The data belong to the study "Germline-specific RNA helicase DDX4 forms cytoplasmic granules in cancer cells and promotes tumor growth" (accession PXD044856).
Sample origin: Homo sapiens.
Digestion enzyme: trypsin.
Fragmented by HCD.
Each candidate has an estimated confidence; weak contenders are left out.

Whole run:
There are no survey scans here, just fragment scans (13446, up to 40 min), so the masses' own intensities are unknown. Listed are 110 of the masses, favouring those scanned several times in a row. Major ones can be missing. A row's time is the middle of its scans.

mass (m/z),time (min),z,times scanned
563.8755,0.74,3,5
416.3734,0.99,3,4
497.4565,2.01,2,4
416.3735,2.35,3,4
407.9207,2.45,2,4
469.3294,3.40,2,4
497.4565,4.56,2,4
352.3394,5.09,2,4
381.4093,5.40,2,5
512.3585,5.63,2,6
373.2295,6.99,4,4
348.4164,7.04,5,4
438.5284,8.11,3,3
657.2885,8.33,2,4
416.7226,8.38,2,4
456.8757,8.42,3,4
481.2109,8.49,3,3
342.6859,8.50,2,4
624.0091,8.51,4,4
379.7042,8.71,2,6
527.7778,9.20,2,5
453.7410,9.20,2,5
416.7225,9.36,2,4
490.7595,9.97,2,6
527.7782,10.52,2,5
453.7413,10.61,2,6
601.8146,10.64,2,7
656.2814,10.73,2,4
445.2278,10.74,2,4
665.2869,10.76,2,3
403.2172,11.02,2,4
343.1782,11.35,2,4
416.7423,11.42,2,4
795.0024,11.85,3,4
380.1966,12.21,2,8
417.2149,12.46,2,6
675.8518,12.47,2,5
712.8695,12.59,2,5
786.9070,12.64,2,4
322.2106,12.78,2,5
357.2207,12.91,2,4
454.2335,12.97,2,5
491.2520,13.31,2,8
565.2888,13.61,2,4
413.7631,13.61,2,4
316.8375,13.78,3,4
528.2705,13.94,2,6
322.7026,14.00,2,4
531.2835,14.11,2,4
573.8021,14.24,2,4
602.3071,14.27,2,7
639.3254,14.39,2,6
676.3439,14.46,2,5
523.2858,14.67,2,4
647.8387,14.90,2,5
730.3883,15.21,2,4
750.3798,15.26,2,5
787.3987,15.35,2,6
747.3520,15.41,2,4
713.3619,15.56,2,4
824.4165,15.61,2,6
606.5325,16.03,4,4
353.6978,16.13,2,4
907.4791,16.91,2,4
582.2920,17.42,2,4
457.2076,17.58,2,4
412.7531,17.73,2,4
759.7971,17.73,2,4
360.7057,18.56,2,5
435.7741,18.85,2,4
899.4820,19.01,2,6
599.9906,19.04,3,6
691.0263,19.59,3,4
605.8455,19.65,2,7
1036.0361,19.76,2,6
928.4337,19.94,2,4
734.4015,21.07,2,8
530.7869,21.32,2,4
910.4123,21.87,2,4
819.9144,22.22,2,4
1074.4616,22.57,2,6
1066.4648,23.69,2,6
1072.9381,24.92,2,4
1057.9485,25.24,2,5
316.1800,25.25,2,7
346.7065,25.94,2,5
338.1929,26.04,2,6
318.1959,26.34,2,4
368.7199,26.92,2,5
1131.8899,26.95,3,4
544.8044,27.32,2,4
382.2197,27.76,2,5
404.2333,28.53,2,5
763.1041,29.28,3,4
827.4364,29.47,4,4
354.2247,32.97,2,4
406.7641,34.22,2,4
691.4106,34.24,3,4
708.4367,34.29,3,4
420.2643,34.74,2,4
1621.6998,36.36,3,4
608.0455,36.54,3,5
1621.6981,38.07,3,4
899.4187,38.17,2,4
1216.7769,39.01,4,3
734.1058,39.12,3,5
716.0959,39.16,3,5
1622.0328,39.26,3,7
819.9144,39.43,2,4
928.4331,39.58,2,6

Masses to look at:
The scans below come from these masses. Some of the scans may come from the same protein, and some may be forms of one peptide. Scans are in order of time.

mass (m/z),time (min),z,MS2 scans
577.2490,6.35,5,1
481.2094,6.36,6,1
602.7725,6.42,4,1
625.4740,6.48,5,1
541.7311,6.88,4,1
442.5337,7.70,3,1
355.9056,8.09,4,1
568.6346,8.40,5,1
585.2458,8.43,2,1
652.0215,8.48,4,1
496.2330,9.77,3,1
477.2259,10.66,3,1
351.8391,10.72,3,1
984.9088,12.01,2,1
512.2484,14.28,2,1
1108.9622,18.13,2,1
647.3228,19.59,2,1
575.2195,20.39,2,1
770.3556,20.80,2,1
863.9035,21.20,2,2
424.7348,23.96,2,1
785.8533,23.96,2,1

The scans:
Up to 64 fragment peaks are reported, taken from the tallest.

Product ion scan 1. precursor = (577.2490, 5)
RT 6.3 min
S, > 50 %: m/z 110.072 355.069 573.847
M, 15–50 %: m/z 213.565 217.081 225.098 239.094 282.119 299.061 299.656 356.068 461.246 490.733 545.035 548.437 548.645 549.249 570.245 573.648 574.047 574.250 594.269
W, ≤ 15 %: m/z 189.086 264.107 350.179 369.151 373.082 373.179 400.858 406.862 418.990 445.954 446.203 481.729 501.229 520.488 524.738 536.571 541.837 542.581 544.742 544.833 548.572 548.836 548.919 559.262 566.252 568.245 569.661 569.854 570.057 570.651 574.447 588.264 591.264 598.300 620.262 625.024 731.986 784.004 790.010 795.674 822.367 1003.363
Putative IDs:
#1 SGHSESSDSEVHSGGSHTHSGHTHSQAR (90%)
From: Filaggrin-2 (FLG2, Q5D862), a common contaminant
What each peak is:
m/z 461.246: y4
m/z 598.300: y5
m/z 299.656: y5++
m/z 350.179: y6++
m/z 490.733: y9++
m/z 559.262: y10++
m/z 373.179: y10+++
m/z 406.862: y11+++
m/z 822.367: y16++
m/z 594.269: y17+++
m/z 795.674: y23+++
m/z 548.437: y26^5
m/z 282.119: b3
m/z 369.151: b4
m/z 1003.363: b10
m/z 481.729: y9-H2O++
m/z 264.107: b3-H2O
m/z 573.648: precursor-H2O^5
m/z 573.847: precursor-NH3^5
m/z 110.072: H immonium
m/z 574.047: precursor-NH3^5 M+1
m/z 574.250: precursor-NH3^5 M+2
m/z 574.447: precursor-NH3^5 M+3

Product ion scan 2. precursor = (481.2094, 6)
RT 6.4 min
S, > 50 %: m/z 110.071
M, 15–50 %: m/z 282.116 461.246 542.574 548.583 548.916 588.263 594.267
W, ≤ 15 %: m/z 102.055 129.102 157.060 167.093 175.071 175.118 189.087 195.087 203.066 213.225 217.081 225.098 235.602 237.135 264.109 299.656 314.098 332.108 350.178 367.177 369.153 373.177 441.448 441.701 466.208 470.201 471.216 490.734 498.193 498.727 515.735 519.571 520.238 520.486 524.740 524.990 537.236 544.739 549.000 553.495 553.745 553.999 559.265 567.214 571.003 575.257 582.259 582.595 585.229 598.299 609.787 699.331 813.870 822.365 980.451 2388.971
Same neutral mass as scan 1, at another charge and at about the same time. Recurring here: scan 1's y5, y5++, y6++, y9++, y10++, y10+++, y16++ and y17+++.
Putative IDs:
#1 SGHSESSDSEVHSGGSHTHSGHTHSQAR (99%)
From: Filaggrin-2 (FLG2, Q5D862), a common contaminant
What each peak is:
m/z 175.118: y1
m/z 461.246: y4
m/z 598.299: y5
m/z 299.656: y5++
m/z 350.178: y6++
m/z 980.451: y9
m/z 490.734: y9++
m/z 559.265: y10++
m/z 373.177: y10+++
m/z 609.787: y11++
m/z 519.571: y15+++
m/z 822.365: y16++
m/z 548.583: y16+++
m/z 594.267: y17+++
m/z 282.116: b3
m/z 369.153: b4
m/z 498.193: b5
m/z 585.229: b6
m/z 264.109: b3-H2O
m/z 567.214: b6-H2O
m/z 157.060: int. SS-H2O
m/z 167.093: int. GH-CO
m/z 175.071: int. SS
m/z 189.087: int. SE-CO
m/z 195.087: int. GH
m/z 203.066: int. SD
m/z 217.081: int. SE
m/z 225.098: int. HS
m/z 237.135: int. VH
m/z 314.098: int. DSE-H2O
m/z 332.108: int. DSE
m/z 102.055: E immonium
m/z 110.071: H immonium
m/z 548.916: y16+++ M+1

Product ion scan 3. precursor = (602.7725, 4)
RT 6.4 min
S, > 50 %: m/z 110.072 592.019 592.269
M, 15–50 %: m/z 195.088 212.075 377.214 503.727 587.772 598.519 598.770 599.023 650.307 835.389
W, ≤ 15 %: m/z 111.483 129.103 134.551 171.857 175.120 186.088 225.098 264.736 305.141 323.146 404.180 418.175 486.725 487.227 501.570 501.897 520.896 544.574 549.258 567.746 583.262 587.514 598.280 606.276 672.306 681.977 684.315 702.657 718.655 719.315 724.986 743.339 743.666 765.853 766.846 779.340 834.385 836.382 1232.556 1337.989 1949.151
Putative IDs:
#1 HGQSGSSGHGRQ[Deamidated]GTTHGQTGDTTR (60%)
#2 HGQSGSSGHGRQGTTHGQ[Deamidated]TGDTTR (15%)
Localization is not certain.
From: Filaggrin-2 (FLG2, Q5D862), a common contaminant, if the peptide is right
What each peak is for the first candidate:
m/z 175.120: y1
m/z 377.214: y3
m/z 549.258: y5
m/z 650.307: y6
m/z 835.389: y8
m/z 486.725: y9++
m/z 587.772: y11++
m/z 195.088: b2
m/z 323.146: b3
m/z 418.175: b9++
m/z 672.306: y13-NH3++
m/z 305.141: b3-H2O
m/z 225.098: b5-H2O++
m/z 598.280: precursor-H2O++++
m/z 598.519: precursor-NH3++++
m/z 110.072: H immonium
m/z 598.770: precursor-NH3++++ M+1
m/z 599.023: precursor-NH3++++ M+2

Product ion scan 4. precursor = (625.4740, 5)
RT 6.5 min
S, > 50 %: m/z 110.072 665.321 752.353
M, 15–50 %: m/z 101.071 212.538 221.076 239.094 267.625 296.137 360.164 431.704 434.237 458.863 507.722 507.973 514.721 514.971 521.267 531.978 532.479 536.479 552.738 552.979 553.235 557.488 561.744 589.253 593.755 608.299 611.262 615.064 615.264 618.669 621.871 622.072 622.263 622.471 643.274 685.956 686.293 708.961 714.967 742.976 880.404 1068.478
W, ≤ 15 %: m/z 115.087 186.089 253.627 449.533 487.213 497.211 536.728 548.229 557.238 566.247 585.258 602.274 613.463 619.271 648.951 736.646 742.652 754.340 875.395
Putative IDs:
#1 HGTTHGQTGDTSGHSQSGHGQSTQSGSSTTGR (90%)
From: Filaggrin-2 (FLG2, Q5D862), a common contaminant
What each peak is:
m/z 434.237: y4
m/z 521.267: y5
m/z 608.299: y6
m/z 665.321: y7
m/z 752.353: y8
m/z 880.404: y9
m/z 1068.478: y11
m/z 875.395: y18++
m/z 296.137: b3
m/z 267.625: b5++
m/z 360.164: b7++
m/z 619.271: b13++
m/z 458.863: b14+++
m/z 643.274: b20+++
m/z 685.956: b21+++
m/z 714.967: b22+++
m/z 431.704: y9-H2O++
m/z 621.871: precursor-H2O^5
m/z 622.072: precursor-NH3^5
m/z 186.089: int. GQ
m/z 101.071: Q immonium
m/z 110.072: H immonium
m/z 686.293: b21+++ M+1

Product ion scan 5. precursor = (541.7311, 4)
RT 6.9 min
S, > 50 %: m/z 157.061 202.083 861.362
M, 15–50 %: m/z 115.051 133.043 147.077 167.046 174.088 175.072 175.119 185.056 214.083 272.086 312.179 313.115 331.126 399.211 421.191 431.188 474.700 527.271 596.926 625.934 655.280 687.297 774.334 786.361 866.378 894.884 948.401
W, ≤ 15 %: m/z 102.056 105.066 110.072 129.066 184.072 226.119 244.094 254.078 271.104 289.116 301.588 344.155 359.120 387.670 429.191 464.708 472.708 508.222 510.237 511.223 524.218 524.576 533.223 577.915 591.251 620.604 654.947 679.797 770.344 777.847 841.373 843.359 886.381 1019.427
Putative IDs:
#1 SNSSGC[Carbamidomethyl]GRPQNASSSC[Carbamidomethyl]QSHR (99%)
From: Filaggrin-2 (FLG2, Q5D862), a common contaminant
What each peak is:
m/z 175.119: y1
m/z 312.179: y2
m/z 399.211: y3
m/z 527.271: y4
m/z 687.297: y5
m/z 344.155: y5++
m/z 774.334: y6
m/z 387.670: y6++
m/z 861.362: y7
m/z 431.188: y7++
m/z 948.401: y8
m/z 474.700: y8++
m/z 1019.427: y9
m/z 421.191: y11+++
m/z 679.797: y12++
m/z 786.361: y14++
m/z 524.576: y14+++
m/z 866.378: y15++
m/z 577.915: y15+++
m/z 894.884: y16++
m/z 596.926: y16+++
m/z 625.934: y17+++
m/z 654.947: y18+++
m/z 202.083: b2
m/z 289.116: b3
m/z 510.237: y4-NH3
m/z 843.359: y7-H2O
m/z 777.847: y14-NH3++
m/z 886.381: y16-NH3++
m/z 184.072: b2-H2O
m/z 185.056: b2-NH3
m/z 271.104: b3-H2O
m/z 272.086: b3-NH3
m/z 359.120: b4-NH3
m/z 174.088: a2
m/z 147.077: int. SS-CO
m/z 157.061: int. SS-H2O
m/z 175.072: int. SS
m/z 226.119: int. PQ
m/z 110.072: H immonium
m/z 133.043: C(cam) immonium

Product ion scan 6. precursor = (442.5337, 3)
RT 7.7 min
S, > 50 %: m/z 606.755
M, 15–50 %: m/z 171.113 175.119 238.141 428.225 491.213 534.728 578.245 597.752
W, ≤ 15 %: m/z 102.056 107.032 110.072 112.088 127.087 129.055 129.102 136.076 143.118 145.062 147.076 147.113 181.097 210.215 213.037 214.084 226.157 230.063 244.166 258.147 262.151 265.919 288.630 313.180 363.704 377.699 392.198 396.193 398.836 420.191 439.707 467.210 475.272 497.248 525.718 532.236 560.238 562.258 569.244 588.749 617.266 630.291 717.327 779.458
Putative IDs:
#1 LGSSCSGSGDSGRR (99%)
From: Filaggrin-2 (FLG2, Q5D862), a common contaminant
What each peak is:
m/z 175.119: y1
m/z 475.272: y4
m/z 238.141: y4++
m/z 396.193: y8++
m/z 439.707: y9++
m/z 491.213: y10++
m/z 534.728: y11++
m/z 578.245: y12++
m/z 606.755: y13++
m/z 171.113: b2
m/z 258.147: b3
m/z 630.291: y6-NH3
m/z 717.327: y7-NH3
m/z 525.718: y11-H2O++
m/z 569.244: y12-H2O++
m/z 597.752: y13-H2O++
m/z 143.118: a2
m/z 145.062: int. GS
m/z 112.088: R-NH3 immonium

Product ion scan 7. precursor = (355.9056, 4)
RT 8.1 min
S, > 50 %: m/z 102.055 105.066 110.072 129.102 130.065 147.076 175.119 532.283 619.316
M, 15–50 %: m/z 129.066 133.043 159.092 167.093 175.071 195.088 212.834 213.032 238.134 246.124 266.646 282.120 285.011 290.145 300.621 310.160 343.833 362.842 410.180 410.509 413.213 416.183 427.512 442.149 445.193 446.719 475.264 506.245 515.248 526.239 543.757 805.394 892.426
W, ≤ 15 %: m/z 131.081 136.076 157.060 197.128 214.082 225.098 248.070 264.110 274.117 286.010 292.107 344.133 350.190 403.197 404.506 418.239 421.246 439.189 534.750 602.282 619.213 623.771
Putative IDs:
#1 SSC[Carbamidomethyl]GHSWSGGKDR (99%)
From: Filaggrin-2 (FLG2, Q5D862), a common contaminant
What each peak is:
m/z 175.119: y1
m/z 290.145: y2
m/z 418.239: y3
m/z 475.264: y4
m/z 238.134: y4++
m/z 159.092: y4+++
m/z 532.283: y5
m/z 266.646: y5++
m/z 619.316: y6
m/z 310.160: y6++
m/z 805.394: y7
m/z 403.197: y7++
m/z 892.426: y8
m/z 446.719: y8++
m/z 515.248: y9++
m/z 343.833: y9+++
m/z 543.757: y10++
m/z 362.842: y10+++
m/z 623.771: y11++
m/z 416.183: y11+++
m/z 445.193: y12+++
m/z 175.071: b2
m/z 602.282: y6-NH3
m/z 506.245: y9-H2O++
m/z 534.750: y10-H2O++
m/z 157.060: b2-H2O
m/z 147.076: a2
m/z 167.093: int. GH-CO
m/z 195.088: int. GH
m/z 225.098: int. HS
m/z 246.124: int. SW-CO
m/z 248.070: int. SC[Carbamidomethyl]
m/z 264.110: int. GHS-H2O
m/z 274.117: int. SW
m/z 282.120: int. GHS
m/z 442.149: int. SC[Carbamidomethyl]GH
m/z 110.072: H immonium
m/z 133.043: C(cam) immonium

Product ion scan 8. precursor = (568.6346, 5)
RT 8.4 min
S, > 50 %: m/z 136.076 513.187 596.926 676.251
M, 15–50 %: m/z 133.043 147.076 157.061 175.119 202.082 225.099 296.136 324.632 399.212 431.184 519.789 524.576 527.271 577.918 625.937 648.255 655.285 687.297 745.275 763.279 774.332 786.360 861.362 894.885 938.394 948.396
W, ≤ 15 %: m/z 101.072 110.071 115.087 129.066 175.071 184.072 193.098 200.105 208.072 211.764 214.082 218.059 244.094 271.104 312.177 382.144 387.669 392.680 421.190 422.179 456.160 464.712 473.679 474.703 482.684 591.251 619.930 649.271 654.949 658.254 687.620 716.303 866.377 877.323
Compared with scan 5, the neutral mass is about 675.24 Da heavier. Shared peaks include that scan's y14++, y14+++, y15++, y15+++, y16++, y16+++, y17+++ and y18+++. Moved by the same mass: scan 5's b2 to 877.323 (b8 here).
Putative IDs:
#1 SHAC[Carbamidomethyl]GYSNSSGC[Carbamidomethyl]GRPQNASSSC[Carbamidomethyl]QSHR (99%)
From: Filaggrin-2 (FLG2, Q5D862), a common contaminant
What each peak is:
m/z 175.119: y1
m/z 312.177: y2
m/z 399.212: y3
m/z 200.105: y3++
m/z 527.271: y4
m/z 687.297: y5
m/z 774.332: y6
m/z 387.669: y6++
m/z 861.362: y7
m/z 431.184: y7++
m/z 948.396: y8
m/z 474.703: y8++
m/z 421.190: y11+++
m/z 786.360: y14++
m/z 524.576: y14+++
m/z 866.377: y15++
m/z 577.918: y15+++
m/z 894.885: y16++
m/z 596.926: y16+++
m/z 938.394: y17++
m/z 625.937: y17+++
m/z 654.949: y18+++
m/z 225.099: b2
m/z 296.136: b3
m/z 456.160: b4
m/z 513.187: b5
m/z 676.251: b6
m/z 763.279: b7
m/z 382.144: b7++
m/z 877.323: b8
m/z 482.684: b9++
m/z 422.179: y7-H2O++
m/z 745.275: b7-H2O
m/z 473.679: b9-H2O++
m/z 648.255: a6
m/z 147.076: int. SS-CO
m/z 157.061: int. SS-H2O
m/z 175.071: int. SS
m/z 184.072: int. SN-H2O
m/z 202.082: int. SN
m/z 218.059: int. C[Carbamidomethyl]G
m/z 101.072: Q immonium
m/z 110.071: H immonium
m/z 133.043: C(cam) immonium
m/z 136.076: Y immonium
m/z 655.285: y18+++ M+1

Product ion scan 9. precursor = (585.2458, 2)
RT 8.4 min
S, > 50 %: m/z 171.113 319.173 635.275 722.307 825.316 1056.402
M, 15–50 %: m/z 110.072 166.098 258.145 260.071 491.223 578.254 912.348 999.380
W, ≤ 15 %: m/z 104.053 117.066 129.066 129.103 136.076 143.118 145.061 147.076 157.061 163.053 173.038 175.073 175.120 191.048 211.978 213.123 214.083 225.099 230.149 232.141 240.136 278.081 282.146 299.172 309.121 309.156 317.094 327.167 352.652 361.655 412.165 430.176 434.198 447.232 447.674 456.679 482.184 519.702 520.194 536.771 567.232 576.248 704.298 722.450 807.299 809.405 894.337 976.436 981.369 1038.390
Compared with scan 6, this peptide measures about 156.10 Da lighter. Shared peaks include scan 6's b2, b3 and y1. Shifted by that mass, divided by the ion's charge: scan 6's y4 to 319.173 (y3 here), y9++ to 361.655 (y8++ here), y11++ to 456.679 (y10++ here).
Putative IDs:
#1 LGSSCSGSGDSGR (99%)
From: Filaggrin-2 (FLG2, Q5D862), a common contaminant
What each peak is:
m/z 175.120: y1
m/z 232.141: y2
m/z 319.173: y3
m/z 434.198: y4
m/z 491.223: y5
m/z 578.254: y6
m/z 635.275: y7
m/z 722.307: y8
m/z 361.655: y8++
m/z 825.316: y9
m/z 912.348: y10
m/z 456.679: y10++
m/z 999.380: y11
m/z 1056.402: y12
m/z 171.113: b2
m/z 258.145: b3
m/z 704.298: y8-H2O
m/z 352.652: y8-H2O++
m/z 807.299: y9-H2O
m/z 894.337: y10-H2O
m/z 447.674: y10-H2O++
m/z 981.369: y11-H2O
m/z 1038.390: y12-H2O
m/z 519.702: y12-H2O++
m/z 520.194: y12-NH3++
m/z 240.136: b3-H2O
m/z 327.167: b4-H2O
m/z 430.176: b5-H2O
m/z 143.118: a2
m/z 230.149: a3
m/z 117.066: int. GS-CO
m/z 145.061: int. GS
m/z 147.076: int. SS-CO
m/z 157.061: int. SS-H2O
m/z 163.053: int. SC-CO
m/z 173.038: int. SC-H2O
m/z 175.073: int. SS
m/z 191.048: int. SC
m/z 260.071: int. SSC-H2O
m/z 278.081: int. SSC

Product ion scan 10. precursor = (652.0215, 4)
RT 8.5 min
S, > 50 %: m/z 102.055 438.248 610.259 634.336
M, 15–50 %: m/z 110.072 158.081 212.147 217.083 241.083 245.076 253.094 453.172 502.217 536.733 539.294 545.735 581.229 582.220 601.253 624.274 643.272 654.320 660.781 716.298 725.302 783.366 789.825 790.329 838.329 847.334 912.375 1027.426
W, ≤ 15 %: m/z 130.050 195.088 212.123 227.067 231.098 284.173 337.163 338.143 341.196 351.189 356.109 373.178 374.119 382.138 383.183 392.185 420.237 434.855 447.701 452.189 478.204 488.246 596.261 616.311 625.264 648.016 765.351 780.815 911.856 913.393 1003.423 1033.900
Putative IDs:
#1 GHRHQEEESETEEDEEDTPGHK (99%)
From: Filaggrin-2 (FLG2, Q5D862), a common contaminant
What each peak is:
m/z 284.173: y2
m/z 341.196: y3
m/z 438.248: y4
m/z 539.294: y5
m/z 654.320: y6
m/z 783.366: y7
m/z 392.185: y7++
m/z 1027.426: y9
m/z 643.272: y11++
m/z 195.088: b2
m/z 351.189: b3
m/z 488.246: b4
m/z 616.311: b5
m/z 373.178: b6++
m/z 1003.423: b8
m/z 502.217: b8++
m/z 545.735: b9++
m/z 610.259: b10++
m/z 660.781: b11++
m/z 725.302: b12++
m/z 789.825: b13++
m/z 847.334: b14++
m/z 911.856: b15++
m/z 1033.900: b17++
m/z 420.237: y4-H2O
m/z 765.351: y7-H2O
m/z 383.183: y7-H2O++
m/z 447.701: y8-H2O++
m/z 536.733: b9-H2O++
m/z 601.253: b10-H2O++
m/z 716.298: b12-H2O++
m/z 780.815: b13-H2O++
m/z 838.329: b14-H2O++
m/z 217.083: int. ES
m/z 227.067: int. ED-H2O
m/z 231.098: int. ET
m/z 245.076: int. ED
m/z 356.109: int. EED-H2O
m/z 374.119: int. EED
m/z 102.055: E immonium
m/z 110.072: H immonium
m/z 790.329: b13++ M+1

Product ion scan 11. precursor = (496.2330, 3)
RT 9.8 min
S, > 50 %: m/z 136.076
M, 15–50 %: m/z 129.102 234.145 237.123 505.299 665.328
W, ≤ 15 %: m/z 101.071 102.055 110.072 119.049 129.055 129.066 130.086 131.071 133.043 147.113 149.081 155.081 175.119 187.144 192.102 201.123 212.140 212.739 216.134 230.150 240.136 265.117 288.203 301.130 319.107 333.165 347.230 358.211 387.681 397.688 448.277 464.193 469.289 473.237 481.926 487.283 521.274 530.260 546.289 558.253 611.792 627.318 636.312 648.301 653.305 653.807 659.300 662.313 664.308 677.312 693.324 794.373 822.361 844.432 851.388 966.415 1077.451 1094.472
Putative IDs:
#1 YTKQDGEC[Carbamidomethyl]GTLSK (99%)
From: Filaggrin-2 (FLG2, Q5D862), a common contaminant
What each peak is:
m/z 147.113: y1
m/z 234.145: y2
m/z 347.230: y3
m/z 448.277: y4
m/z 505.299: y5
m/z 665.328: y6
m/z 333.165: y6++
m/z 794.373: y7
m/z 397.688: y7++
m/z 851.388: y8
m/z 966.415: y9
m/z 1094.472: y10
m/z 611.792: y11++
m/z 662.313: y12++
m/z 265.117: b2
m/z 521.274: b4
m/z 693.324: b6
m/z 822.361: b7
m/z 129.102: y1-H2O
m/z 130.086: y1-NH3
m/z 216.134: y2-H2O
m/z 487.283: y5-H2O
m/z 648.301: y6-NH3
m/z 1077.451: y10-NH3
m/z 653.305: y12-H2O++
m/z 653.807: y12-NH3++
m/z 237.123: a2
m/z 201.123: int. LS
m/z 212.140: int. TK-H2O
m/z 230.150: int. TK
m/z 319.107: int. C[Carbamidomethyl]GT
m/z 358.211: int. TKQ
m/z 473.237: int. TKQD
m/z 101.071: Q immonium
m/z 102.055: E immonium
m/z 133.043: C(cam) immonium
m/z 136.076: Y immonium

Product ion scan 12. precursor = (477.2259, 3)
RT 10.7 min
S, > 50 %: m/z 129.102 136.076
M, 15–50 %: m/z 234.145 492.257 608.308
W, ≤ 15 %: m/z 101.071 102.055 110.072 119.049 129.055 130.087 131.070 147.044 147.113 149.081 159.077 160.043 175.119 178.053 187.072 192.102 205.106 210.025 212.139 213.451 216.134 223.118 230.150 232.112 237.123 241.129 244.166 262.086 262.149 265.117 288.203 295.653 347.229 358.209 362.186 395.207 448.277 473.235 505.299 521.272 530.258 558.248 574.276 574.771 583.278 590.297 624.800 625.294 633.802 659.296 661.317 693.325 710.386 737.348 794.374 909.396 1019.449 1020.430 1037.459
Relative to scan 11, the neutral mass is about 57.02 Da lighter. Recurring here: that scan's b2, b4, b6, y1, y2, y3, y4 and y5. Shifted by that mass: scan 11's y6 to 608.308, y7 to 737.348, y8 to 794.374, y9 to 909.396, y10 to 1037.459.
Putative IDs:
#1 YTKQDGECGTLSK (99%)
From: Filaggrin-2 (FLG2, Q5D862), a common contaminant
What each peak is:
m/z 147.113: y1
m/z 234.145: y2
m/z 347.229: y3
m/z 448.277: y4
m/z 505.299: y5
m/z 608.308: y6
m/z 737.348: y7
m/z 794.374: y8
m/z 909.396: y9
m/z 1037.459: y10
m/z 583.278: y11++
m/z 633.802: y12++
m/z 265.117: b2
m/z 521.272: b4
m/z 693.325: b6
m/z 129.102: y1-H2O
m/z 130.087: y1-NH3
m/z 216.134: y2-H2O
m/z 590.297: y6-H2O
m/z 295.653: y6-H2O++
m/z 1019.449: y10-H2O
m/z 1020.430: y10-NH3
m/z 574.276: y11-H2O++
m/z 574.771: y11-NH3++
m/z 624.800: y12-H2O++
m/z 625.294: y12-NH3++
m/z 237.123: a2
m/z 159.077: int. GT
m/z 187.072: int. GE
m/z 212.139: int. TK-H2O
m/z 230.150: int. TK
m/z 262.086: int. CGT
m/z 358.209: int. TKQ
m/z 473.235: int. TKQD
m/z 101.071: Q immonium
m/z 102.055: E immonium
m/z 136.076: Y immonium

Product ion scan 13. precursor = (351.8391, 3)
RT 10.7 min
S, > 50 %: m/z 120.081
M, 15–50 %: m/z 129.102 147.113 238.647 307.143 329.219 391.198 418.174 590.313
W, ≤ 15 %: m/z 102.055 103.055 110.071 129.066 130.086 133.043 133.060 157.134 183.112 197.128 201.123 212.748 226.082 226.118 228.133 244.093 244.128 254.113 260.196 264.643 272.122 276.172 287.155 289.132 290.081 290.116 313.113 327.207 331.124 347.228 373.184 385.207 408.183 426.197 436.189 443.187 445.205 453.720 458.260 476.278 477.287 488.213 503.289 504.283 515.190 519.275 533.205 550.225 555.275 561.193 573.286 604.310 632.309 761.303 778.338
Putative IDs:
#1 FKDINEC[Carbamidomethyl]K (99%)
From: Fibrillin-1 (FBN1, P35555)
What each peak is:
m/z 147.113: y1
m/z 307.143: y2
m/z 436.189: y3
m/z 550.225: y4
m/z 778.338: y6
m/z 453.720: y7++
m/z 276.172: b2
m/z 391.198: b3
m/z 504.283: b4
m/z 129.102: y1-H2O
m/z 130.086: y1-NH3
m/z 289.132: y2-H2O
m/z 290.116: y2-NH3
m/z 418.174: y3-H2O
m/z 533.205: y4-NH3
m/z 761.303: y6-NH3
m/z 373.184: b3-H2O
m/z 244.128: b4-NH3++
m/z 226.082: int. NE-H2O
m/z 228.133: int. IN
m/z 244.093: int. NE
m/z 290.081: int. EC[Carbamidomethyl]
m/z 102.055: E immonium
m/z 120.081: F immonium
m/z 133.043: C(cam) immonium

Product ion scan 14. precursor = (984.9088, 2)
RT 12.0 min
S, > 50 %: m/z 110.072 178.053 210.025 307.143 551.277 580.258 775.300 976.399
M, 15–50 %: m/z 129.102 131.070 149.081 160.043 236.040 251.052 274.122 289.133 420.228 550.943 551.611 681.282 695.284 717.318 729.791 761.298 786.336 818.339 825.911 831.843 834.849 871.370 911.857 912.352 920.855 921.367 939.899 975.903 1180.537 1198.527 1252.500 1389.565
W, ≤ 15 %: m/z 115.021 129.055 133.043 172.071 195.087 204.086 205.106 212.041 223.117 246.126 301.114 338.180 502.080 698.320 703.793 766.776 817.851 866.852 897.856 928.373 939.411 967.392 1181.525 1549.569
Putative IDs:
#1 NGEC[Carbamidomethyl]VNDRGSYHC[Carbamidomethyl]IC[Carbamidomethyl]K (99%)
From: Fibrillin-1 (FBN1, P35555)
What each peak is:
m/z 307.143: y2
m/z 420.228: y3
m/z 580.258: y4
m/z 717.318: y5
m/z 1180.537: y9
m/z 834.849: y13++
m/z 172.071: b2
m/z 301.114: b3
m/z 1252.500: b11
m/z 1389.565: b12
m/z 695.284: b12++
m/z 775.300: b13++
m/z 831.843: b14++
m/z 911.857: b15++
m/z 129.102: y1-H2O
m/z 289.133: y2-H2O
m/z 975.903: precursor-H2O++
m/z 976.399: precursor-NH3++
m/z 110.072: H immonium
m/z 133.043: C(cam) immonium
m/z 912.352: b15++ M+1

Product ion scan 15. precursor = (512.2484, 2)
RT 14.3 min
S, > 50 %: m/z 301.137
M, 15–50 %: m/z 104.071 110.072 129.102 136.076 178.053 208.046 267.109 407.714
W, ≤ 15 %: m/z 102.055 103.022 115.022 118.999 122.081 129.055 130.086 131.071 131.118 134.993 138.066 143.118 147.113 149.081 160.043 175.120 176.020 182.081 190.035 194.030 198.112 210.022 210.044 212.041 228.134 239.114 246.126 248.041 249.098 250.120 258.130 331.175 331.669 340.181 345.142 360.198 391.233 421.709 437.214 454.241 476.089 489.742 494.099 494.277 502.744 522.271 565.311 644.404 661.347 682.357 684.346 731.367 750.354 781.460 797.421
Putative IDs:
#1 HEGLKNYY (55%)
What each peak is:
m/z 182.081: y1
m/z 345.142: y2
m/z 267.109: b2
m/z 437.214: b4
m/z 565.311: b5
m/z 340.181: b6++
m/z 421.709: b7++
m/z 249.098: b2-H2O
m/z 661.347: b6-H2O
m/z 331.175: b6-H2O++
m/z 331.669: b6-NH3++
m/z 239.114: a2
m/z 102.055: E immonium
m/z 110.072: H immonium
m/z 136.076: Y immonium

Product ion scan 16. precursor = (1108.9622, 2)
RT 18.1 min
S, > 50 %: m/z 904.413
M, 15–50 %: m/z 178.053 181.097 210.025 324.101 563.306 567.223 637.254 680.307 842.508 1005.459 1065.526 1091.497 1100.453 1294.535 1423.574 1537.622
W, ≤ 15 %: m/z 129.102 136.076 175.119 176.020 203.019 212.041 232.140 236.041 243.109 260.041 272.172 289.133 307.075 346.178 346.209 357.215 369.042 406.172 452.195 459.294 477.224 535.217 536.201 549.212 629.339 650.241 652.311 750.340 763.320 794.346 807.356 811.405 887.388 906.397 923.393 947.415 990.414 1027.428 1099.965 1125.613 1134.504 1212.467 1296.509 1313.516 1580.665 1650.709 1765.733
Putative IDs:
#1 YC[Carbamidomethyl]KDINEC[Carbamidomethyl]ETPGIC[Carbamidomethyl]MNGR (99%)
From: Fibrillin-1 (FBN1, P35555)
What each peak is:
m/z 175.119: y1
m/z 232.140: y2
m/z 477.224: y4
m/z 637.254: y5
m/z 750.340: y6
m/z 807.356: y7
m/z 904.413: y8
m/z 1005.459: y9
m/z 1134.504: y10
m/z 1294.535: y11
m/z 1423.574: y12
m/z 1537.622: y13
m/z 1650.709: y14
m/z 1765.733: y15
m/z 947.415: y16++
m/z 1027.428: y17++
m/z 324.101: b2
m/z 452.195: b3
m/z 567.223: b4
m/z 680.307: b5
m/z 794.346: b6
m/z 923.393: b7
m/z 1212.467: b9
m/z 1313.516: b10
m/z 1580.665: b13
m/z 887.388: y8-NH3
m/z 549.212: b4-H2O
m/z 652.311: a5
m/z 1099.965: precursor-H2O++
m/z 1100.453: precursor-NH3++
m/z 289.133: int. C[Carbamidomethyl]K
m/z 357.215: int. KDI
m/z 136.076: Y immonium

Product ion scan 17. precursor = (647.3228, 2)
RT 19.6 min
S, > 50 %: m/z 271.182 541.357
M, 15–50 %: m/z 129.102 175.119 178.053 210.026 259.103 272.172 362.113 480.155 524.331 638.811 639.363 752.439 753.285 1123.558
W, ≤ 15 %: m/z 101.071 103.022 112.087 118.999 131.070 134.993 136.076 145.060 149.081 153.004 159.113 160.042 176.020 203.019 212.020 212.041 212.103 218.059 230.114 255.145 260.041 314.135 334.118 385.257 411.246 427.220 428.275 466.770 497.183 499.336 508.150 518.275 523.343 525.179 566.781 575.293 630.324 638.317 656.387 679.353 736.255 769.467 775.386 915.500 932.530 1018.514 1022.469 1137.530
Putative IDs:
#1 SGNCYLDIRPR (99%)
From: Fibrillin-1 (FBN1, P35555)
What each peak is:
m/z 175.119: y1
m/z 272.172: y2
m/z 428.275: y3
m/z 541.357: y4
m/z 656.387: y5
m/z 769.467: y6
m/z 932.530: y7
m/z 466.770: y7++
m/z 518.275: y8++
m/z 575.293: y9++
m/z 145.060: b2
m/z 259.103: b3
m/z 362.113: b4
m/z 525.179: b5
m/z 753.285: b7
m/z 1022.469: b9
m/z 255.145: y2-NH3
m/z 411.246: y3-NH3
m/z 523.343: y4-H2O
m/z 524.331: y4-NH3
m/z 639.363: y5-NH3
m/z 752.439: y6-NH3
m/z 915.500: y7-NH3
m/z 1018.514: y8-NH3
m/z 566.781: y9-NH3++
m/z 508.150: b5-NH3
m/z 736.255: b7-NH3
m/z 334.118: a4
m/z 497.183: a5
m/z 638.317: precursor-H2O++
m/z 638.811: precursor-NH3++
m/z 218.059: int. NC
m/z 112.087: R-NH3 immonium
m/z 136.076: Y immonium

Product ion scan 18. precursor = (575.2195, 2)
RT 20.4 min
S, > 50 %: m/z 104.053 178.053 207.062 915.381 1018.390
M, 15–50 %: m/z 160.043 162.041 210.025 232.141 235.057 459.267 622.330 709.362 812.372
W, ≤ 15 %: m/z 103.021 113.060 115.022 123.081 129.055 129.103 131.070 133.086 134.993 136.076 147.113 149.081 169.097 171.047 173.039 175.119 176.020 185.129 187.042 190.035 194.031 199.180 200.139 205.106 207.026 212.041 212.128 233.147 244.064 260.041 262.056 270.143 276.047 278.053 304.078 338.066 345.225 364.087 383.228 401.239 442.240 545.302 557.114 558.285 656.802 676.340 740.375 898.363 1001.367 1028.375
Putative IDs:
#1 MCCCSYNIGR (99%)
From: Fibrillin-1 (FBN1, P35555)
What each peak is:
m/z 175.119: y1
m/z 232.141: y2
m/z 345.225: y3
m/z 459.267: y4
m/z 622.330: y5
m/z 709.362: y6
m/z 812.372: y7
m/z 915.381: y8
m/z 1018.390: y9
m/z 235.057: b2
m/z 338.066: b3
m/z 442.240: y4-NH3
m/z 898.363: y8-NH3
m/z 1001.367: y9-NH3
m/z 207.062: a2
m/z 207.026: int. CC
m/z 104.053: M immonium
m/z 136.076: Y immonium
m/z 233.147: y2 M+1

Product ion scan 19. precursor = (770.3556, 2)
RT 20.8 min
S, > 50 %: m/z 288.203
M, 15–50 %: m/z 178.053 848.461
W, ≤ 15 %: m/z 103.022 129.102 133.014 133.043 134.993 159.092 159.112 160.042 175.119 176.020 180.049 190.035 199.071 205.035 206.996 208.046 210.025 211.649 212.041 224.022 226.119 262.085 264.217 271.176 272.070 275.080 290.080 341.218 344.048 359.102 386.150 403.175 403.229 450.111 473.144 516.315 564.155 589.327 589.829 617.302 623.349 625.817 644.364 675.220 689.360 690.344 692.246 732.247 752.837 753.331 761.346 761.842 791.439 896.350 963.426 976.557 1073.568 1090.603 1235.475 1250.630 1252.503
Putative IDs:
#1 C[Carbamidomethyl]EC[Carbamidomethyl]NKGFQLDLR (99%)
From: Fibrillin-1 (FBN1, P35555)
What each peak is:
m/z 175.119: y1
m/z 288.203: y2
m/z 403.229: y3
m/z 516.315: y4
m/z 791.439: y6
m/z 848.461: y7
m/z 976.557: y8
m/z 1090.603: y9
m/z 1250.630: y10
m/z 625.817: y10++
m/z 690.344: y11++
m/z 290.080: b2
m/z 450.111: b3
m/z 564.155: b4
m/z 692.246: b5
m/z 1252.503: b10
m/z 271.176: y2-NH3
m/z 1073.568: y9-NH3
m/z 617.302: y10-NH3++
m/z 272.070: b2-H2O
m/z 675.220: b5-NH3
m/z 732.247: b6-NH3
m/z 1235.475: b10-NH3
m/z 133.043: a1
m/z 262.085: a2
m/z 761.346: precursor-H2O++
m/z 761.842: precursor-NH3++
m/z 275.080: int. C[Carbamidomethyl]N
m/z 403.175: int. C[Carbamidomethyl]NK

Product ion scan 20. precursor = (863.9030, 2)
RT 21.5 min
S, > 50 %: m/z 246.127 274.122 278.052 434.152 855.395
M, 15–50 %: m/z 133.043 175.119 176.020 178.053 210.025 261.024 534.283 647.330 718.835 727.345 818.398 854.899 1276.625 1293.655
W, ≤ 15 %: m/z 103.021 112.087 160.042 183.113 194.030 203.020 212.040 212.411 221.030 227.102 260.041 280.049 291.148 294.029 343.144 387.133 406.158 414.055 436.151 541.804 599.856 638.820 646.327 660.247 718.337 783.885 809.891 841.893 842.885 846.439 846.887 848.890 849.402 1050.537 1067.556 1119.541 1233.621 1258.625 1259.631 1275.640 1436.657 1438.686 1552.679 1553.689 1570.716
Putative IDs:
#1 C[Carbamidomethyl]LC[Carbamidomethyl]PEGFSLSSSGR[Methyl]R (35%)
From: Fibrillin-1 (FBN1, P35555), if the peptide is right
What each peak is:
m/z 175.119: y1
m/z 1067.556: y10
m/z 534.283: y10++
m/z 1293.655: y12
m/z 647.330: y12++
m/z 727.345: y13++
m/z 783.885: y14++
m/z 274.122: b2
m/z 434.152: b3
m/z 660.247: b5
m/z 1552.679: b14
m/z 646.327: y6-NH3
m/z 846.439: y8-NH3
m/z 1050.537: y10-NH3
m/z 1275.640: y12-H2O
m/z 1276.625: y12-NH3
m/z 638.820: y12-NH3++
m/z 1436.657: y13-NH3
m/z 718.337: y13-H2O++
m/z 718.835: y13-NH3++
m/z 133.043: a1
m/z 246.127: a2
m/z 406.158: a3
m/z 854.899: precursor-H2O++
m/z 855.395: precursor-NH3++
m/z 227.102: int. PE
m/z 387.133: int. C[Carbamidomethyl]PE
m/z 112.087: R-NH3 immonium
m/z 1553.689: b14 M+1

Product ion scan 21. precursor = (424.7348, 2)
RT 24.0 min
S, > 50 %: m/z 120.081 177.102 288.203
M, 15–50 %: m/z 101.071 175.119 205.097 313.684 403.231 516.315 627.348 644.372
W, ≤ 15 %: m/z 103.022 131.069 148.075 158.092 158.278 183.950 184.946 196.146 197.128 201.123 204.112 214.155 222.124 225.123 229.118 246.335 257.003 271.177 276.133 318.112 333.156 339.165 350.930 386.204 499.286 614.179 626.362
Compared with scan 19, this peptide measures about 691.24 Da lighter. The peaks in common include that scan's y1, y2, y3 and y4.
Putative IDs:
#1 GFQLDLR (99%)
From: Fibrillin-1 (FBN1, P35555)
What each peak is:
m/z 175.119: y1
m/z 288.203: y2
m/z 403.231: y3
m/z 516.315: y4
m/z 644.372: y5
m/z 205.097: b2
m/z 333.156: b3
m/z 158.092: y1-NH3
m/z 271.177: y2-NH3
m/z 386.204: y3-NH3
m/z 499.286: y4-NH3
m/z 626.362: y5-H2O
m/z 627.348: y5-NH3
m/z 313.684: y5-H2O++
m/z 177.102: a2
m/z 201.123: int. LD-CO
m/z 229.118: int. LD
m/z 276.133: int. FQ
m/z 101.071: Q immonium
m/z 120.081: F immonium

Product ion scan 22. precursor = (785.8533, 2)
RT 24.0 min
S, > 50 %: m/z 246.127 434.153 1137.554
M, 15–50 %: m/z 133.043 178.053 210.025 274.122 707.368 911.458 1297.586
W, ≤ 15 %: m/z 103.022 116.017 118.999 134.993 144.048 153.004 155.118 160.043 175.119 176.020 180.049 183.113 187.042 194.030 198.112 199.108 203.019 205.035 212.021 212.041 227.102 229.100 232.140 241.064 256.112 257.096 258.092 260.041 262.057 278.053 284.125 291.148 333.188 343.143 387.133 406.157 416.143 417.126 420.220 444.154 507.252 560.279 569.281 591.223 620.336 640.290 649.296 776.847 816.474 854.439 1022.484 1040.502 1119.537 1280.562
Putative IDs: unknown

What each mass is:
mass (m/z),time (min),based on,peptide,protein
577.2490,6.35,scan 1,SGHSESSDSEVHSGGSHTHSGHTHSQAR,"FLG2, a contaminant"
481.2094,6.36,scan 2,SGHSESSDSEVHSGGSHTHSGHTHSQAR,"FLG2, a contaminant"
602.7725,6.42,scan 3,HGQSGSSGHGRQ[Deamidated]GTTHGQTGDTTR (uncertain),"FLG2, a contaminant, if the peptide is right"
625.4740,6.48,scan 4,HGTTHGQTGDTSGHSQSGHGQSTQSGSSTTGR,"FLG2, a contaminant"
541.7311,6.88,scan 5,SNSSGC[Carbamidomethyl]GRPQNASSSC[Carbamidomethyl]QSHR,"FLG2, a contaminant"
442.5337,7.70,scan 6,LGSSCSGSGDSGRR,"FLG2, a contaminant"
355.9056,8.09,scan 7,SSC[Carbamidomethyl]GHSWSGGKDR,"FLG2, a contaminant"
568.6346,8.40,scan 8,SHAC[Carbamidomethyl]GYSNSSGC[Carbamidomethyl]GRPQNASSSC[Carbamidomethyl]QSHR,"FLG2, a contaminant"
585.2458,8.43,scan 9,LGSSCSGSGDSGR,"FLG2, a contaminant"
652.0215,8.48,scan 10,GHRHQEEESETEEDEEDTPGHK,"FLG2, a contaminant"
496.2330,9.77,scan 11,YTKQDGEC[Carbamidomethyl]GTLSK,"FLG2, a contaminant"
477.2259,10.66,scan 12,YTKQDGECGTLSK,"FLG2, a contaminant"
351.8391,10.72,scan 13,FKDINEC[Carbamidomethyl]K,FBN1
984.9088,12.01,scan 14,NGEC[Carbamidomethyl]VNDRGSYHC[Carbamidomethyl]IC[Carbamidomethyl]K,FBN1
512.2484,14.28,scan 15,HEGLKNYY (uncertain),-
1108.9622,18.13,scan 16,YC[Carbamidomethyl]KDINEC[Carbamidomethyl]ETPGIC[Carbamidomethyl]MNGR,FBN1
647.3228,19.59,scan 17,SGNCYLDIRPR,FBN1
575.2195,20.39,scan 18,MCCCSYNIGR,FBN1
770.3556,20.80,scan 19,C[Carbamidomethyl]EC[Carbamidomethyl]NKGFQLDLR,FBN1
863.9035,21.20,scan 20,C[Carbamidomethyl]LC[Carbamidomethyl]PEGFSLSSSGR[Methyl]R (only a guess),"FBN1, if the peptide is right"
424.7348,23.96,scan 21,GFQLDLR,FBN1
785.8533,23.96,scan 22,not assigned,-

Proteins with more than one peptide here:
- Scans 1, 2, 4, 5, 6, 7, 8, 9, 10, 11 and 12: 9 peptides of Filaggrin-2 (FLG2, Q5D862), a common contaminant. These scans cover residues 18-30, 105-126, 184-196, 263-302, 1844-1875 and 1878-1905 of its 2391 residues. Scan 3 may belong here too.
- Scans 13, 14, 16, 17, 18, 19 and 21: 7 peptides of Fibrillin-1 (FBN1, P35555). These scans cover residues 474-485, 610-627, 1026-1033, 1531-1541, 1718-1727 and 2415-2430 of its 2871 residues. Scan 20 may belong here too.